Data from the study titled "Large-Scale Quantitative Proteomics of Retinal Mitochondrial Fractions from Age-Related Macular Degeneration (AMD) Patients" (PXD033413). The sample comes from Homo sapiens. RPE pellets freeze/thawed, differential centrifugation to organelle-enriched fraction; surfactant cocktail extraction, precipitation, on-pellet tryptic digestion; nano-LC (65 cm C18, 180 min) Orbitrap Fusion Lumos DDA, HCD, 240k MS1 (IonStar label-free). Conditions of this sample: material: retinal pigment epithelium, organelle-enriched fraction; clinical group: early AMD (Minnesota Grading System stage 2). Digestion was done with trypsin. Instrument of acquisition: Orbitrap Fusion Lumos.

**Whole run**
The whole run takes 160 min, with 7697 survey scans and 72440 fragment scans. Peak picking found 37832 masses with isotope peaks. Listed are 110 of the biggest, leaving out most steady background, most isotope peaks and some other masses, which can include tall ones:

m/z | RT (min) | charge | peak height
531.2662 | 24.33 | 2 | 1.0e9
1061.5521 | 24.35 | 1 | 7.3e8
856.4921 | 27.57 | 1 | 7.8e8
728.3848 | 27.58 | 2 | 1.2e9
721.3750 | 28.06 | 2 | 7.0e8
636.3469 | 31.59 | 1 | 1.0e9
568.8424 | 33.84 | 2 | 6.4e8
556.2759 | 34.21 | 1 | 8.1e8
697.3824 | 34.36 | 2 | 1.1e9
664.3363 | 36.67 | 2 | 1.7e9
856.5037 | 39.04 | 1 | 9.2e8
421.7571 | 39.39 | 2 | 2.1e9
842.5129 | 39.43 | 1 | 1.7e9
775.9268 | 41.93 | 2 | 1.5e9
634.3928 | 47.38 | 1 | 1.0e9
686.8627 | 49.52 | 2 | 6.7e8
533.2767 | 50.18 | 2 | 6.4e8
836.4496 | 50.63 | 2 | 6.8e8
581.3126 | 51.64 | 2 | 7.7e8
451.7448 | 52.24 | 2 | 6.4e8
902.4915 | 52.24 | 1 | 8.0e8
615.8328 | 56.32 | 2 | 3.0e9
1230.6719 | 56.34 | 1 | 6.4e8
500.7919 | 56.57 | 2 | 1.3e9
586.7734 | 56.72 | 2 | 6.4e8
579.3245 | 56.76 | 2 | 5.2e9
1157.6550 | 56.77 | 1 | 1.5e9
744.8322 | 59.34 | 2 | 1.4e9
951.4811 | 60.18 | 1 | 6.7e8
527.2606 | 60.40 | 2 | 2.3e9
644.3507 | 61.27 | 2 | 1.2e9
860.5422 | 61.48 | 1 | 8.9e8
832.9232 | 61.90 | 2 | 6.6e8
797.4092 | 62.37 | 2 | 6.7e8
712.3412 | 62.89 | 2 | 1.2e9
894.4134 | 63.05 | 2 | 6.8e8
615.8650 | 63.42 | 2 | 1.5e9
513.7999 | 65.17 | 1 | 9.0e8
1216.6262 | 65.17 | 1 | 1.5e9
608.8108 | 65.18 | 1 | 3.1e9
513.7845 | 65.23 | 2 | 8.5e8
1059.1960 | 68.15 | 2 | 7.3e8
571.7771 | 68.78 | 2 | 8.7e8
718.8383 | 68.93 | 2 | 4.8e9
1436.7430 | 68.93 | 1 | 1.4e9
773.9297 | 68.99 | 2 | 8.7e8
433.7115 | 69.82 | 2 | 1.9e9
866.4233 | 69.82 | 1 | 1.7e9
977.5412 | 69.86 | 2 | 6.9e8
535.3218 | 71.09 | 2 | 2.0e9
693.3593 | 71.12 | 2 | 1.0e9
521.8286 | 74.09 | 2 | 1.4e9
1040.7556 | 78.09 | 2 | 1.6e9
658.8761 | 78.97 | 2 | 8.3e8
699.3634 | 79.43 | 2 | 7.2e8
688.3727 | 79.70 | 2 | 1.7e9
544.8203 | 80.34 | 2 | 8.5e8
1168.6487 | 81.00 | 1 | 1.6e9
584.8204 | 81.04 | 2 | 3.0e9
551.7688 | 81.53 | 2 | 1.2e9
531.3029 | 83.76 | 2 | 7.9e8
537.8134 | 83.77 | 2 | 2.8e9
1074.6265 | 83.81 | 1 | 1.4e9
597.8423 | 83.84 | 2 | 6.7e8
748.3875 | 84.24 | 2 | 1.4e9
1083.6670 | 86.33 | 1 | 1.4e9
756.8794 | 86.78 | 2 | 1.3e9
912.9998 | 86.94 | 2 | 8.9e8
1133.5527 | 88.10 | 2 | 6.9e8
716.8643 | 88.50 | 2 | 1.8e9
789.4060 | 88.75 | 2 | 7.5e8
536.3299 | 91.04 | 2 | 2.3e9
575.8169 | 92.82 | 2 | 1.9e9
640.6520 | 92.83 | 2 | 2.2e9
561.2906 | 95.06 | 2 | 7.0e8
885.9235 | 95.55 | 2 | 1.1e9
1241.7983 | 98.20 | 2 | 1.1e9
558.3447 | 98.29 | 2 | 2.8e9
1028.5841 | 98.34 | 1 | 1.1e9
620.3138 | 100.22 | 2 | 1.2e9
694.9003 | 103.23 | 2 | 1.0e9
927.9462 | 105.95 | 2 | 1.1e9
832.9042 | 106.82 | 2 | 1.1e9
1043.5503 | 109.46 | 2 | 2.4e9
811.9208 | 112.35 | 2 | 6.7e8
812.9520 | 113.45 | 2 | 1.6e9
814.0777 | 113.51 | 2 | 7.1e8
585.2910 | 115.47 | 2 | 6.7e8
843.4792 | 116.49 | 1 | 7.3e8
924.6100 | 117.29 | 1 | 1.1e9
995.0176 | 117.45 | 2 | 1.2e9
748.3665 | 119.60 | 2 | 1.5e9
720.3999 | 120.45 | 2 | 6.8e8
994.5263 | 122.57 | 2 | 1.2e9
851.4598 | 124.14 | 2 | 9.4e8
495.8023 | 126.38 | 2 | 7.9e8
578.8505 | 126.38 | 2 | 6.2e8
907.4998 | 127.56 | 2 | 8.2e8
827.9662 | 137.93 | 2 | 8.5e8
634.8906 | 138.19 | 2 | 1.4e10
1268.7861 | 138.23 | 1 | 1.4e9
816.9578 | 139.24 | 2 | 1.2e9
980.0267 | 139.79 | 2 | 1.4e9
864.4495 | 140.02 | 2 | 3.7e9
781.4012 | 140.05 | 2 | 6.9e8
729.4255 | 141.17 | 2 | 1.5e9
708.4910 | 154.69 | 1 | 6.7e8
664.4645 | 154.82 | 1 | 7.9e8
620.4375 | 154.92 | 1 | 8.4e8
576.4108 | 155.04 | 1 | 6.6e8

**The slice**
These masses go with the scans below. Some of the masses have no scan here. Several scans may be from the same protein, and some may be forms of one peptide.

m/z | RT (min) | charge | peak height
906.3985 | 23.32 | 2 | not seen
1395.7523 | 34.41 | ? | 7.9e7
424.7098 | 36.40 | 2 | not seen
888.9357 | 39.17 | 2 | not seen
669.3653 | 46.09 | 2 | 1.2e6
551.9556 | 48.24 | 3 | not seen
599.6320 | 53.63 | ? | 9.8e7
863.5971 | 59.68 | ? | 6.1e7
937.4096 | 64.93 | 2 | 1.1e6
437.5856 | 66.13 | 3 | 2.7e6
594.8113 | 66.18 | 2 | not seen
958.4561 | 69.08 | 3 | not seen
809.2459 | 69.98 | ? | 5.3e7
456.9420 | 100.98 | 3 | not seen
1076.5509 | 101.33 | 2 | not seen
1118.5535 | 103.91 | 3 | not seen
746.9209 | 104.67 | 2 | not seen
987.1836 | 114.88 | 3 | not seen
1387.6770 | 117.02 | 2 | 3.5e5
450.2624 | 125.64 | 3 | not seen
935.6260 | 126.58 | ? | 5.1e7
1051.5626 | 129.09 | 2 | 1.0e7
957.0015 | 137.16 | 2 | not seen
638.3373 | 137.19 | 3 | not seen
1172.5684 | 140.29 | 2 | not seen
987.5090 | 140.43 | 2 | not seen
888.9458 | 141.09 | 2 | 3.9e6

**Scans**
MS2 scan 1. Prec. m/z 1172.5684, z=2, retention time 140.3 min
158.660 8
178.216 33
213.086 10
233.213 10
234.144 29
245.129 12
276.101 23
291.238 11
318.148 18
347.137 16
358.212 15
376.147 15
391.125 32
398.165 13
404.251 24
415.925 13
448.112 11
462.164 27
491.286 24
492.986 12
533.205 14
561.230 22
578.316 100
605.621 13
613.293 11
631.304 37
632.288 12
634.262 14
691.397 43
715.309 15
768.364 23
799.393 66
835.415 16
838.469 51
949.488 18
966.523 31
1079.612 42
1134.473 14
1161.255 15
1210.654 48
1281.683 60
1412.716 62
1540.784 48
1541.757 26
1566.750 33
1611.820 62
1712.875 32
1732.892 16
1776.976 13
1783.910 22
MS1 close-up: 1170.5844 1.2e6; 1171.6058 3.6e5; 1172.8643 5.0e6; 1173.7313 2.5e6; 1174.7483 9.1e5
Ion assignments: 234.144: y2 +SK, 404.251: y4 +GL, 491.286: y5 +S, 578.316: y6 +S, 691.397: y7 +I, 838.469: y8 +F, 966.523: y9 +Q, 1079.612: y10 +L, 1210.654: y11 +M, 1281.683: y12 +A, 1412.716: y13 +M, 1540.784: y14 +Q, 1611.820: y15 +A, 1712.875: y16 +T, 1783.910: y17 +A, 318.148: b3 +VAM(ox), 561.230: b5 +QD, 1134.473: b11, 949.488: y9-NH3, 715.309: b7-H2O, 276.101: int(M(ox)Q), 347.137: int(AM(ox)Q), 391.125: int(M(ox)QD), 462.164: int(AM(ox)QD)
Candidate: VAM(ox)QDATAQMAMLQFISSGLSK
Estimated confidence: 0.99
Competing matches: none found

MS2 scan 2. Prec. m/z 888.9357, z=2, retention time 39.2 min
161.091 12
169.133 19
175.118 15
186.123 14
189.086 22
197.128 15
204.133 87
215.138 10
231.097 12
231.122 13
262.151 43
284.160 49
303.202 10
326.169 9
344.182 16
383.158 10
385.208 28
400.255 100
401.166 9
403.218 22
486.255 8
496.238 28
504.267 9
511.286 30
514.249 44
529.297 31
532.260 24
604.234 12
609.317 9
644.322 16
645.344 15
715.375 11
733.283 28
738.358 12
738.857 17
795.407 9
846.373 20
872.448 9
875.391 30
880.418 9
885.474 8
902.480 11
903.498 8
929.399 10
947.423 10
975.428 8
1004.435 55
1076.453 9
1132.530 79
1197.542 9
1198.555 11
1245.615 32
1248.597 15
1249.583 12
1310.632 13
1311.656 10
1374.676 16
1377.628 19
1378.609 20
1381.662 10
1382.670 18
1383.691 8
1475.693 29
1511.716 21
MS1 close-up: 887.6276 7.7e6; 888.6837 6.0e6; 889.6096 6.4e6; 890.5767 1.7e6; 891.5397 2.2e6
Ion assignments: 204.133: y2 +GK, 303.202: y3 +V, 400.255: y4 +P, 529.297: y5 +E, 644.322: y6 +D, 875.391: y8 +C(cam)A, 1004.435: y9 +E, 1132.530: y10 +K, 1245.615: y11 +I, 1475.693: y13 +TE, 738.358: y13^2, 189.086: b2 +ST, 403.218: b4 +IT, 532.260: b5 +E, 645.344: b6 +I, 902.480: b8 +KE, 1377.628: b12, 186.123: y2-H2O, 511.286: y5-H2O, 284.160: b3-H2O, 385.208: b4-H2O, 514.249: b5-H2O, 161.091: a2, 504.267: a5, 880.418: prec-NH3^2, 169.133: int(PV-CO), 197.128: int(PV), 215.138: int(TI), 231.097: int(TE), 326.169: int(EPV), 344.182: int(ITE), 738.857: y13^2 13C
Candidate: STITEIKEC(cam)ADEPVGK
Estimated confidence: 0.99
Competing matches: none found

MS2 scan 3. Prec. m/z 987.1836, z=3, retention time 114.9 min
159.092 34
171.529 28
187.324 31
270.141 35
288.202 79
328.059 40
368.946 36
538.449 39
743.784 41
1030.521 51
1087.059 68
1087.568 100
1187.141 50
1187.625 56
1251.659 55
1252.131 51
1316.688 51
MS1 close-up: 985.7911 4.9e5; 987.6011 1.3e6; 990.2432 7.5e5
Ion assignments: nothing assigned
Candidate: no reliable match

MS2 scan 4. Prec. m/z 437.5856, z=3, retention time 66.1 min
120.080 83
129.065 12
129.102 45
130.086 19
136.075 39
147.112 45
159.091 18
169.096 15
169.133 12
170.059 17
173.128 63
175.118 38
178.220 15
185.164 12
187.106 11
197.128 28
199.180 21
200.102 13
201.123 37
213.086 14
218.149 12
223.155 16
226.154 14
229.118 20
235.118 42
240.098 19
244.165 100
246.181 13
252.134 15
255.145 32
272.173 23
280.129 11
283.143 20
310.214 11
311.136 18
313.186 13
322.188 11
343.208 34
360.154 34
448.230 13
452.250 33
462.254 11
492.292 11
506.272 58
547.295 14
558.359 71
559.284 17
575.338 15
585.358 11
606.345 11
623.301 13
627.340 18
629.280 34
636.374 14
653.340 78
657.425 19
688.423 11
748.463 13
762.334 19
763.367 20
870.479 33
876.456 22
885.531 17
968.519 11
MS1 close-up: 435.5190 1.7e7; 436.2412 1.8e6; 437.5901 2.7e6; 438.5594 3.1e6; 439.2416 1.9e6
Ion assignments: 147.112: y1 +K, 244.165: y2 +P, 870.479: y7, 492.292: y8^2 +I, 606.345: y10^2 +DL, 129.102: y1-H2O, 130.086: y1-NH3, 226.154: y2-H2O, 187.106: a2, 120.080: imm. F
Candidate: VDLIDKFVHPK
Estimated confidence: 0.98
Competing matches: none found
Probable co-eluting peptide: KAPDFVFYAPR/3 at m/z 437.57, with 175.118: y1, 272.173: y2, 343.208: y3, 506.272: y4, 559.284: b5, 653.340: y5

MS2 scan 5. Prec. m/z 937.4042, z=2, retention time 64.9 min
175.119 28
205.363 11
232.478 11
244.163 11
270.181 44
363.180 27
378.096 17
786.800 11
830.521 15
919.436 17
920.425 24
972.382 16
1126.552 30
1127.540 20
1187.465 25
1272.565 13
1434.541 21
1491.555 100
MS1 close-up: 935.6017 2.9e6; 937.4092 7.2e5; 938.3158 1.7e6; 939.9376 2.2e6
Ion assignments: 175.119: y1 +R, 363.180: y3 +MG, 972.382: y8, 1187.465: y10 +TN, 1434.541: y12 +SC(cam), 1491.555: y13 +G, 270.181: b3 +VGL
Candidate: VGLIGSC(cam)TNS(fo)SYEDMGR
Estimated confidence: 0.20
Competing matches: VGLIGSC(cam)TNSS(fo)YEDMGR (prob. 0.20); none of these (prob. 0.60)
Same sequence; the site is what is uncertain.

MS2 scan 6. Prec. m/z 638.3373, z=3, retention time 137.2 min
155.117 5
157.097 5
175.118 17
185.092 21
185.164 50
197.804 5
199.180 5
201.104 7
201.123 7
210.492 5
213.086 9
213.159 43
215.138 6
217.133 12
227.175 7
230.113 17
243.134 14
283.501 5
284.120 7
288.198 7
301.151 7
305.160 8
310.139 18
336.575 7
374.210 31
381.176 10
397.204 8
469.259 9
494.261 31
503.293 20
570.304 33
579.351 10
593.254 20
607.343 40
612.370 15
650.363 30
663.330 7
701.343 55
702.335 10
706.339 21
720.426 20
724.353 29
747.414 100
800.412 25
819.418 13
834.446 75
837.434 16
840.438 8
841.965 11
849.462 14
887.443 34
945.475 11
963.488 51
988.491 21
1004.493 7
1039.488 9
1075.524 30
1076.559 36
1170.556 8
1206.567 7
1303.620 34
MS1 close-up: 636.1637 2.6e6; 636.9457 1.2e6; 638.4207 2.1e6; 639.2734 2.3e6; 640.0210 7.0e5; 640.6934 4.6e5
Ion assignments: 175.118: y1 +R, 503.293: y4 +TNI, 650.363: y5 +F, 747.414: y6 +P, 374.210: y6^2, 834.446: y7 +S, 963.488: y8 +E, 841.965: y15^2, 724.353: b7, 837.434: b8 +I, 945.475: y8-H2O, 213.086: b2-H2O, 310.139: b3-H2O, 593.254: b6-H2O, 706.339: b7-H2O, 819.418: b8-H2O, 157.097: int(SP-CO), 185.092: int(SP), 199.180: int(LI-CO), 215.138: int(LE-CO), 227.175: int(LI), 243.134: int(LE), 381.176: int(PPDA), 397.204: int(PDAL), 494.261: int(PPDAL), 607.343: int(PPDALI)
Candidate: ETPPDALILESPFTNIR
Estimated confidence: 0.99
Competing matches: none found
Probable co-eluting peptide: VIVTGAAPMSTSVMTFFR/3 at m/z 639.00, with 213.159: b2, 469.259: y3, 570.304: y4, 612.370: b7, 701.343: y5, 800.412: y6, 887.443: y7, 988.491: y8, 1075.524: y9, 1206.567: y10, 1303.620: y11

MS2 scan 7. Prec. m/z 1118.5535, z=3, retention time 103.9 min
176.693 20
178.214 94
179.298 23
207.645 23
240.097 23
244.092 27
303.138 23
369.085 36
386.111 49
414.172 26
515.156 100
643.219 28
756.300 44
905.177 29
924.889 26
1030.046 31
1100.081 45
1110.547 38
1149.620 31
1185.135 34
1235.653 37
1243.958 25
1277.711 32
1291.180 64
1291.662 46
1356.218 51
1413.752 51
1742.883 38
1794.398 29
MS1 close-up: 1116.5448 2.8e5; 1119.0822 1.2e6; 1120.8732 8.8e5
Ion assignments: 1100.081: y18^2, 1149.620: y19^2 +V, 1185.135: y20^2 +A, 1235.653: y21^2 +T, 1356.218: y23^2 +LQ, 386.111: b3 +C(cam)QN(-nh3), 515.156: b4 +E, 643.219: b5 +Q, 756.300: b6 +L, 1291.180: y22-NH3^2, 369.085: b3-NH3, 244.092: int(DQ)
Candidate: C(cam)QN(-nh3)EQLQTAVTQQVSQIQQHKDQYNLLK
Estimated confidence: 0.25
Competing matches: C(cam)Q(-nh3)NEQLQTAVTQQVSQIQQHKDQYNLLK (prob. 0.10); none of these (prob. 0.65)
Same sequence; the site is what is uncertain.

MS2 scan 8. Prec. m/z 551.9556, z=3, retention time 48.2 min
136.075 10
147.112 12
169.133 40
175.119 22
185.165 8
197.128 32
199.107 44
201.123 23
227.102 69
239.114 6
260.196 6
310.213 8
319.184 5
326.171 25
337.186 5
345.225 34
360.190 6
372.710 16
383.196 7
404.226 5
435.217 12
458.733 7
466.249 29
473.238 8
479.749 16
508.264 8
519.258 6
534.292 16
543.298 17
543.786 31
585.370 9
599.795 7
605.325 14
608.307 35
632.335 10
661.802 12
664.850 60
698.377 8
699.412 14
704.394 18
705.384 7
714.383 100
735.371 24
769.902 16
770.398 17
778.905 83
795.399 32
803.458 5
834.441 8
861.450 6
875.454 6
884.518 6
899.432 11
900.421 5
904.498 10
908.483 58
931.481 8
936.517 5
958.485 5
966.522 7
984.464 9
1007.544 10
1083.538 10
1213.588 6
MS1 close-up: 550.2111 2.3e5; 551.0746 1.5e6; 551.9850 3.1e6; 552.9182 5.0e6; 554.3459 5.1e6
Ion assignments: 175.119: y1 +R, 345.225: y3 +GL, 372.710: y6^2 +RQD, 458.733: y8^2 +GD, 508.264: y9^2 +V, 543.786: y10^2 +A, 608.307: y11^2 +E, 664.850: y12^2 +L, 714.383: y13^2 +V, 778.905: y14^2 +E, 227.102: b2 +PE, 326.171: b3 +V, 899.432: y8-NH3, 599.795: y11-NH3^2, 705.384: y13-H2O^2, 769.902: y14-H2O^2, 770.398: y14-NH3^2, 199.107: a2
Candidate: PEVLEAVGDRQDGLR
Estimated confidence: 0.99
Competing matches: none found

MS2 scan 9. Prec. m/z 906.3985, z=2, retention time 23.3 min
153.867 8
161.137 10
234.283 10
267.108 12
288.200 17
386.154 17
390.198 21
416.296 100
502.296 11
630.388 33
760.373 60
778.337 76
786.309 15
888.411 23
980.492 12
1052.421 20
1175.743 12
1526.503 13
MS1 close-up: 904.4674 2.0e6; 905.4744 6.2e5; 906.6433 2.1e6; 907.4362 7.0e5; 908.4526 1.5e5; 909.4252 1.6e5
Ion assignments: 390.198: y3 +NEK, 760.373: y7, 267.108: b2 +EH, 1052.421: b9, 386.154: b3-H2O
Candidate: EHHNGNFTDPSSVNEK
Estimated confidence: 0.60
Competing matches: none of these (prob. 0.40)

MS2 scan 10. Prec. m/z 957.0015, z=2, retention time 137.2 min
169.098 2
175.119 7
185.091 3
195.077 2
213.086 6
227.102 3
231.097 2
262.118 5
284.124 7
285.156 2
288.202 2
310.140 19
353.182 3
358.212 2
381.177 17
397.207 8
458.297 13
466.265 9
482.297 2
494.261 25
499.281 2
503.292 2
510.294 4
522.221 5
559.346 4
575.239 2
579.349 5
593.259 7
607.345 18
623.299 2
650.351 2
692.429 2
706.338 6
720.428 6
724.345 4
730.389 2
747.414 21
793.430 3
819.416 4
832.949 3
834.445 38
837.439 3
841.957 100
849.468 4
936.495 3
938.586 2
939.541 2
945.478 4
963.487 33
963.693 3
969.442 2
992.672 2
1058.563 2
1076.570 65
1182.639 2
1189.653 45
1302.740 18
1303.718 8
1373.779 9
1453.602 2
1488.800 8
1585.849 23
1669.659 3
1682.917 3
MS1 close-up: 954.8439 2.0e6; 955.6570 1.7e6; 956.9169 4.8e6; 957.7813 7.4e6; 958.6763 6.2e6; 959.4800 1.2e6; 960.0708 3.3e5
The same neutral mass as scan 6, in a different charge state and at about the same time. Recurring here: that scan's b7, b8, y1, y4, y6, y7, y8 and y15^2.
Ion assignments: 175.119: y1 +R, 288.202: y2 +I, 503.292: y4 +TN, 747.414: y6 +PF, 834.445: y7 +S, 963.487: y8 +E, 1076.570: y9 +L, 1189.653: y10 +I, 1302.740: y11 +L, 1373.779: y12 +A, 1488.800: y13 +D, 1585.849: y14 +P, 793.430: y14^2, 1682.917: y15 +P, 841.957: y15^2, 231.097: b2 +ET, 724.345: b7, 837.439: b8 +I, 730.389: y6-NH3, 945.478: y8-H2O, 1058.563: y9-H2O, 832.949: y15-H2O^2, 213.086: b2-H2O, 310.140: b3-H2O, 522.221: b5-H2O, 593.259: b6-H2O, 706.338: b7-H2O, 819.416: b8-H2O, 185.091: int(SP), 284.124: int(PDA), 381.177: int(PPDA), 397.207: int(PDAL), 494.261: int(PPDAL), 510.294: int(PDALI), 607.345: int(PPDALI)
Candidate: ETPPDALILESPFTNIR
Estimated confidence: 0.99
Competing matches: none found

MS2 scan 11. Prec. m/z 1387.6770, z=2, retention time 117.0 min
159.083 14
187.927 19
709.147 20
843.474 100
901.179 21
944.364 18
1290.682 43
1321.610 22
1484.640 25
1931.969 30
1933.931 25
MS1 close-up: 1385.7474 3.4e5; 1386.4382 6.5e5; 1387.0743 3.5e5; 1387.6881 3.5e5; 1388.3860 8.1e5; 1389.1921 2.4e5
Ion assignments: 1290.682: y12, 1321.610: b12, 1484.640: b13 +Y
Candidate: YIGGC(cam)QVGSYVHYPTISTDMLSVVK
Estimated confidence: 0.60
Competing matches: none of these (prob. 0.40)

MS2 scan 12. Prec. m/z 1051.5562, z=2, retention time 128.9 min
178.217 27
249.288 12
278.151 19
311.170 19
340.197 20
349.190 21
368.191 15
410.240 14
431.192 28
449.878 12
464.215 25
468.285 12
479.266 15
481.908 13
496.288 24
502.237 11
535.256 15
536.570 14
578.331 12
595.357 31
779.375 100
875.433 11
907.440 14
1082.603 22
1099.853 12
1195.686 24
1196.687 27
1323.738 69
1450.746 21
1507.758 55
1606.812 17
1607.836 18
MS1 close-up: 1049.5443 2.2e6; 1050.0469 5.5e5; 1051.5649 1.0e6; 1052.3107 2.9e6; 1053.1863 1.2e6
Ion assignments: 278.151: y2 +MK, 349.190: y3 +A, 464.215: y4 +D, 535.256: y5 +A, 779.375: y7 +PF, 907.440: y8 +Q, 1450.746: y13, 1507.758: y14 +G, 1606.812: y15 +V, 496.288: b5, 595.357: b6 +V, 1082.603: b11, 1195.686: b12 +L, 1323.738: b13 +Q, 479.266: b5-NH3, 578.331: b6-NH3, 311.170: int(PNV), 368.191: int(GPNV), 410.240: int(PNVV), 431.192: int(PFAD), 1196.687: b12 13C
Candidate: KGPNVVGPYGLLQPFADAMK
Estimated confidence: 0.99
Competing matches: none found

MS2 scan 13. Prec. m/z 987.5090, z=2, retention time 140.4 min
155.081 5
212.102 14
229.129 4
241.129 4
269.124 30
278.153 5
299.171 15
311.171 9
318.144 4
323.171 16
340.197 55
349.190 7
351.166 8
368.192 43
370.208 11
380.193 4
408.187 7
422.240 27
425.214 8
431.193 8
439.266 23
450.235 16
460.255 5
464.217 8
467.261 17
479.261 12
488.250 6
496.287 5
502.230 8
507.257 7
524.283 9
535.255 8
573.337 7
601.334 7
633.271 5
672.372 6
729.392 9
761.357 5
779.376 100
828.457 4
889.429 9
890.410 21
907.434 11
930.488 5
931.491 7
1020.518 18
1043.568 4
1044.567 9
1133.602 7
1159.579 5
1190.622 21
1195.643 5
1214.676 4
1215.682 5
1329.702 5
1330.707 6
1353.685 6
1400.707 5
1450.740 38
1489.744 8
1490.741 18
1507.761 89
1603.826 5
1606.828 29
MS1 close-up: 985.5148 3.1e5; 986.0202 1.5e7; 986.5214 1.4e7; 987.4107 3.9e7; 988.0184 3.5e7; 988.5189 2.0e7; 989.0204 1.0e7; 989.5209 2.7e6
Compared with scan 12, this peptide measures about 128.09 Da lighter. Shared peaks include that scan's y3, y4, y5, y7, y8, y13, y14 and y15. Moved by the same mass: scan 12's b5 to 368.192 (b4 here), b6 to 467.261 (b5 here), b13 to 1195.643 (b12 here).
Ion assignments: 278.153: y2 +MK, 349.190: y3 +A, 464.217: y4 +D, 535.255: y5 +A, 779.376: y7 +PF, 907.434: y8 +Q, 1020.518: y9 +L, 1133.602: y10 +L, 1190.622: y11 +G, 1353.685: y12 +Y, 1450.740: y13 +P, 1507.761: y14 +G, 1606.828: y15 +V, 155.081: b2 +GP, 269.124: b3 +N, 368.192: b4 +V, 467.261: b5 +V, 524.283: b6 +G, 1195.643: b12, 889.429: y8-H2O, 890.410: y8-NH3, 1489.744: y14-H2O, 1490.741: y14-NH3, 351.166: b4-NH3, 450.235: b5-NH3, 507.257: b6-NH3, 241.129: a3, 340.197: a4, 439.266: a5, 496.287: a6, 212.102: int(PN), 311.171: int(PNV), 318.144: int(GPY), 370.208: int(NVVG), 431.193: int(PFAD), 502.230: int(PFADA), 633.271: int(PFADAM), 672.372: int(PYGLLQ)
Candidate: GPNVVGPYGLLQPFADAMK
Estimated confidence: 0.99
Competing matches: none found

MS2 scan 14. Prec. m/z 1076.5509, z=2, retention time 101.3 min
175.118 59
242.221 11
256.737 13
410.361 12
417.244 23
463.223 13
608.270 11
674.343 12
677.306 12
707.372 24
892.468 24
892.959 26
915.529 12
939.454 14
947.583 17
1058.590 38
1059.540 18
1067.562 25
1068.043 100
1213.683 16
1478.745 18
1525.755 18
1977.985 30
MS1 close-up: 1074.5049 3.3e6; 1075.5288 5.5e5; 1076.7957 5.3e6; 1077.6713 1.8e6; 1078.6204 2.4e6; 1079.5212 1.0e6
Ion assignments: 175.118: y1 +R, 417.244: y3 +LE, 674.343: y5 +QE, 707.372: y12^2, 892.468: y15^2 +QLE, 1478.745: b13, 1977.985: b17, 1525.755: y13-NH3, 1068.043: prec-NH3^2
Candidate: (pyro)-QKEQLEAEAQALRQELER
Estimated confidence: 0.90
Competing matches: none found

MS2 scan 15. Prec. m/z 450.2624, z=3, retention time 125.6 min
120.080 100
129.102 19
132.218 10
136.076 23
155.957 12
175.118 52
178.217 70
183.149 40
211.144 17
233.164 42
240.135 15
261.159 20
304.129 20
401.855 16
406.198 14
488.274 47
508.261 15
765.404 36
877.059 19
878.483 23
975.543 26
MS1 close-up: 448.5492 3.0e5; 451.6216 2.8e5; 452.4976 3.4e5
Ion assignments: 175.118: y1 +R, 508.261: y3 +WF, 765.404: y5 +KE, 878.483: y6 +L, 975.543: y7 +P, 488.274: y7^2, 261.159: b2 +FI, 233.164: a2, 183.149: int(IP-CO), 211.144: int(IP), 120.080: imm. F
Candidate: FIIPLKEWFR
Estimated confidence: 0.99
Competing matches: none found

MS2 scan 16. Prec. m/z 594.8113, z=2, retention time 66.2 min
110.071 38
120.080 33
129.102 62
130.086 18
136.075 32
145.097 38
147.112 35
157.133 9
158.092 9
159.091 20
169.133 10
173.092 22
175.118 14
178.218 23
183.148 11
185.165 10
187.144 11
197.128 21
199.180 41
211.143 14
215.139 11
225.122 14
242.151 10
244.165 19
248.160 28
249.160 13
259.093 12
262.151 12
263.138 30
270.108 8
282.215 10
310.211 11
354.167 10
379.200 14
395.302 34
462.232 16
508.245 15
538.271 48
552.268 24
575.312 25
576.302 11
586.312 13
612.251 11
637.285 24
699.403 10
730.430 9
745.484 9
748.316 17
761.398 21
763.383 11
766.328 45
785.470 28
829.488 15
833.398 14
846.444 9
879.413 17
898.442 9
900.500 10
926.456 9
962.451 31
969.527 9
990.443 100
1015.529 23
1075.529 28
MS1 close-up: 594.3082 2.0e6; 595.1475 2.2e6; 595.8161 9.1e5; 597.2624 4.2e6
Ion assignments: nothing assigned
Candidate: none found

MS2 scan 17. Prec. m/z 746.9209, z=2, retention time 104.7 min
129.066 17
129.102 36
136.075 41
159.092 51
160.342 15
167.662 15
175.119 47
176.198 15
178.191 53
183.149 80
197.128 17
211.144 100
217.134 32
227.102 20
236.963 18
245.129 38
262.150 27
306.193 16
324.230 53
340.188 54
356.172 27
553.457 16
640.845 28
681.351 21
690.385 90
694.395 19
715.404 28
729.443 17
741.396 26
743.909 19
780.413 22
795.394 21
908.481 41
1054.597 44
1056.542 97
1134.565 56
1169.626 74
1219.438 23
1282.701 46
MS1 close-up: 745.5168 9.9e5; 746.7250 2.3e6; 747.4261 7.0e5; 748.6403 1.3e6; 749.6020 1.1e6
Ion assignments: nothing assigned
Candidate: no confident match

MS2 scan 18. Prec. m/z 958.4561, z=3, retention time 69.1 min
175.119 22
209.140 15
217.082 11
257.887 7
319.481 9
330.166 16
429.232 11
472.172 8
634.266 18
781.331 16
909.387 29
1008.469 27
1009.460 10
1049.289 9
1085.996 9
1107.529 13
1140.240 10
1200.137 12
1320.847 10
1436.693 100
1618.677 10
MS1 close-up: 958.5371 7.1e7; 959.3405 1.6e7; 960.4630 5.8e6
Ion assignments: nothing assigned
Candidate: unassigned

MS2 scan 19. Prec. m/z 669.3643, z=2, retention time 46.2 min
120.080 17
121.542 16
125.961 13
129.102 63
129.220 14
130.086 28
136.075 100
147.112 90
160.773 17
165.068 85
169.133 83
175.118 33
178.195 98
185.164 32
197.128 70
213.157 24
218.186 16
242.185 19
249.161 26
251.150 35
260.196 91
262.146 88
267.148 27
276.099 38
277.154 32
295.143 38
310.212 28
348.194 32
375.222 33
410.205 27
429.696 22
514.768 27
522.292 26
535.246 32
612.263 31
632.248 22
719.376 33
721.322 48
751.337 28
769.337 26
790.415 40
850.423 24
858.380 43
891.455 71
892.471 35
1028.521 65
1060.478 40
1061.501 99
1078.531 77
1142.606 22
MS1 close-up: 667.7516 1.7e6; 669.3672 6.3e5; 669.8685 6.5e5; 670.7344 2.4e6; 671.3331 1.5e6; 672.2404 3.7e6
Ion assignments: 147.112: y1 +K, 260.196: y2 +I, 375.222: y3 +D, 719.376: y6 +C(cam)AL, 790.415: y7 +A, 891.455: y8 +T, 1028.521: y9 +H, 514.768: y9^2, 197.128: b2 +PV, 310.212: b3 +L, 850.423: b8, 1078.531: b10 +LD, 129.102: y1-H2O, 130.086: y1-NH3, 242.185: y2-H2O, 169.133: a2
Candidate: PVLHTAC(cam)ALDIK
Estimated confidence: 0.99
Competing matches: none found

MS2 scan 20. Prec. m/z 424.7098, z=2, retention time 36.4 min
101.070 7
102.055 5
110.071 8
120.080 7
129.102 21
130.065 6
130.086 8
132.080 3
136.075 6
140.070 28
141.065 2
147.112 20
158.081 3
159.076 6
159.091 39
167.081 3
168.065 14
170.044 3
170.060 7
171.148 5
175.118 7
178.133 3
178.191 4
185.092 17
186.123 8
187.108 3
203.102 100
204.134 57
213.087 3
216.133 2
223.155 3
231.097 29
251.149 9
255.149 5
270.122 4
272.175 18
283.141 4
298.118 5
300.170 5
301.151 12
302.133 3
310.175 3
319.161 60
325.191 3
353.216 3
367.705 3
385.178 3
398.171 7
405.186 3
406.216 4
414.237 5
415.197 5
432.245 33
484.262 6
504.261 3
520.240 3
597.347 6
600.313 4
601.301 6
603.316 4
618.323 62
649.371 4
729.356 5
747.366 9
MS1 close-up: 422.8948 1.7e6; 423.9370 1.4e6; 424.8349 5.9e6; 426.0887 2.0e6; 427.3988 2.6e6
Ion assignments: 147.112: y1 +K, 204.134: y2 +G, 319.161: y3 +D, 432.245: y4 +L, 618.323: y5 +W, 747.366: y6 +E, 231.097: b2 +TE, 129.102: y1-H2O, 130.086: y1-NH3, 186.123: y2-H2O, 187.108: y2-NH3, 301.151: y3-H2O, 302.133: y3-NH3, 414.237: y4-H2O, 600.313: y5-H2O, 601.301: y5-NH3, 729.356: y6-H2O, 213.087: b2-H2O, 203.102: a2, 272.175: int(WL-CO), 300.170: int(WL), 415.197: int(WLD), 102.055: imm. E, 159.091: imm. W
Candidate: TEWLDGK
Estimated confidence: 0.99
Competing matches: none found

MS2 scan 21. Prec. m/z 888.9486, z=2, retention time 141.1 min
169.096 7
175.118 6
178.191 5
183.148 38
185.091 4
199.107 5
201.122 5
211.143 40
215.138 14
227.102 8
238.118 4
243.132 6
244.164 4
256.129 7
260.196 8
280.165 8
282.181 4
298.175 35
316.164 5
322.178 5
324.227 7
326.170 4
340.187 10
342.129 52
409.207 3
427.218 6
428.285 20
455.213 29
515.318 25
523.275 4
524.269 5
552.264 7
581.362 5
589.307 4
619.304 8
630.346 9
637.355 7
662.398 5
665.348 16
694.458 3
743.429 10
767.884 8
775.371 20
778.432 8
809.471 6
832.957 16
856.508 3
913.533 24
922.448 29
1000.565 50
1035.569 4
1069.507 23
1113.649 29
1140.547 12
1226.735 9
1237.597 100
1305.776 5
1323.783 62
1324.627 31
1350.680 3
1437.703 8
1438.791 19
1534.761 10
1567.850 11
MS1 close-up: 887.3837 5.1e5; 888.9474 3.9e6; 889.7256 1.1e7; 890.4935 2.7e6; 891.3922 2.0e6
Ion assignments: 175.118: y1 +R, 589.307: y5, 775.371: y7 +GE, 922.448: y8 +F, 1069.507: y9 +F, 1140.547: y10 +A, 1237.597: y11 +P, 619.304: y11^2, 1324.627: y12 +S, 1437.703: y13 +L, 1534.761: y14 +P, 767.884: y14^2, 243.132: b2 +EL, 340.187: b3 +P, 637.355: b6 +LSP, 322.178: b3-H2O, 215.138: a2, 238.118: int(SPA-H2O), 256.129: int(SPA), 280.165: int(PLS-H2O), 298.175: int(PLS), 316.164: int(PAF), 324.227: int(LPL)
Candidate: ELPLSPAFFGED(-h2o)GIFR
Estimated confidence: 0.85
Competing matches: none of these (prob. 0.15)

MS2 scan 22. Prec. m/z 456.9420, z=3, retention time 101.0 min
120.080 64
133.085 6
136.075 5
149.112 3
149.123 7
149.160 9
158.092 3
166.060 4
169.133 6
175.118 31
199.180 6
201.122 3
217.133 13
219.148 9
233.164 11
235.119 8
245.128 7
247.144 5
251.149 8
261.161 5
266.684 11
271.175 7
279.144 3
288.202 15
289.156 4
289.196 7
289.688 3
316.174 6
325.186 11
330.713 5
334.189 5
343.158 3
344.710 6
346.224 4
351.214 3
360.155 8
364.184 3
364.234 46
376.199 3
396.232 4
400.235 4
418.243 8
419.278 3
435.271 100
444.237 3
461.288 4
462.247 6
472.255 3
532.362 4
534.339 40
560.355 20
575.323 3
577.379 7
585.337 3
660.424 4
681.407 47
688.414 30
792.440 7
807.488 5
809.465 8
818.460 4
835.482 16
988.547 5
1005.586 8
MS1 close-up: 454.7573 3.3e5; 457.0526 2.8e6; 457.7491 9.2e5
Ion assignments: 175.118: y1 +R, 288.202: y2 +L, 435.271: y3 +F, 534.339: y4 +V, 681.407: y5 +F, 809.465: y6 +Q, 1005.586: y8 +PV, 364.234: b3 +LIH, 461.288: b4 +P, 560.355: b5 +V, 688.414: b6 +Q, 344.710: b6^2, 835.482: b7 +F, 418.243: b7^2, 158.092: y1-NH3, 271.175: y2-NH3, 792.440: y6-NH3, 346.224: b3-H2O, 818.460: b7-NH3, 199.180: a2, 532.362: a5, 807.488: a7, 219.148: int(FV-CO), 233.164: int(FL-CO), 235.119: int(HP), 247.144: int(FV), 251.149: int(IH), 261.161: int(FL), 325.186: int(PVQ), 334.189: int(HPV), 462.247: int(HPVQ), 472.255: int(PVQF), 120.080: imm. F
Candidate: LIHPVQFVFLR
Estimated confidence: 0.99
Competing matches: none found

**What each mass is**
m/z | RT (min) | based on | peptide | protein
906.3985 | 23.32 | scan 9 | EHHNGNFTDPSSVNEK (uncertain) | VMP1, if the peptide is right
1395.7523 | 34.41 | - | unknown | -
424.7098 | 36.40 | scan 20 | TEWLDGK | PPIA (or a close relative)
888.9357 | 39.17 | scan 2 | STITEIKEC(cam)ADEPVGK | GLG1
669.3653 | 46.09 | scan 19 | PVLHTAC(cam)ALDIK | GLG1
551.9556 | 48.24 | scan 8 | PEVLEAVGDRQDGLR | PBXIP1
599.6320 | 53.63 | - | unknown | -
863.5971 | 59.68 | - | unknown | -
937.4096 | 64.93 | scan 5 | VGLIGSC(cam)TNS(fo)SYEDMGR (only a guess) | ACO2, if the peptide is right
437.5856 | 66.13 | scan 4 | VDLIDKFVHPK | FARS2
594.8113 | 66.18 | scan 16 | unknown | -
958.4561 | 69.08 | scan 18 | unknown | -
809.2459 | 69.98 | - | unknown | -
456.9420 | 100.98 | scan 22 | LIHPVQFVFLR | ALG11
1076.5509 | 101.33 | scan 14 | (pyro)-QKEQLEAEAQALRQELER | PBXIP1
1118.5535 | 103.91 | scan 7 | C(cam)QN(-nh3)EQLQTAVTQQVSQIQQHKDQYNLLK (only a guess) | USO1, if the peptide is right
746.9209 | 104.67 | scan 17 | unknown | -
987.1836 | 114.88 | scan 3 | unknown | -
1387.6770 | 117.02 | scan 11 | YIGGC(cam)QVGSYVHYPTISTDMLSVVK (uncertain) | ALG11, if the peptide is right
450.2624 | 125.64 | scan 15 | FIIPLKEWFR | SEL1L3
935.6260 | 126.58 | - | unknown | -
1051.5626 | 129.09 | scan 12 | KGPNVVGPYGLLQPFADAMK | MT-ND1
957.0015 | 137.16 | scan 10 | ETPPDALILESPFTNIR | ABHD12
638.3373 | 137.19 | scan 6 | ETPPDALILESPFTNIR | ABHD12
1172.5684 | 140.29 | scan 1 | VAM(ox)QDATAQMAMLQFISSGLSK | ACO2
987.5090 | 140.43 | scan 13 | GPNVVGPYGLLQPFADAMK | MT-ND1
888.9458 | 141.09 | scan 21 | ELPLSPAFFGED(-h2o)GIFR | PBXIP1

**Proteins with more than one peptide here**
- Scans 2 and 19: 2 peptides of Golgi apparatus protein 1 (GLG1, Q92896). These scans cover residues 182-197 and 1065-1076 of its 1179 residues.
- Scans 8, 14 and 21: 3 peptides of Pre-B-cell leukemia transcription factor-interacting protein 1 (PBXIP1, Q96AQ6). These scans cover residues 236-250, 383-400 and 635-650 of its 731 residues.
- Scans 12 and 13: 2 peptides of NADH-ubiquinone oxidoreductase chain 1 (MT-ND1, P03886). These scans cover residues 35-54 of its 318 residues.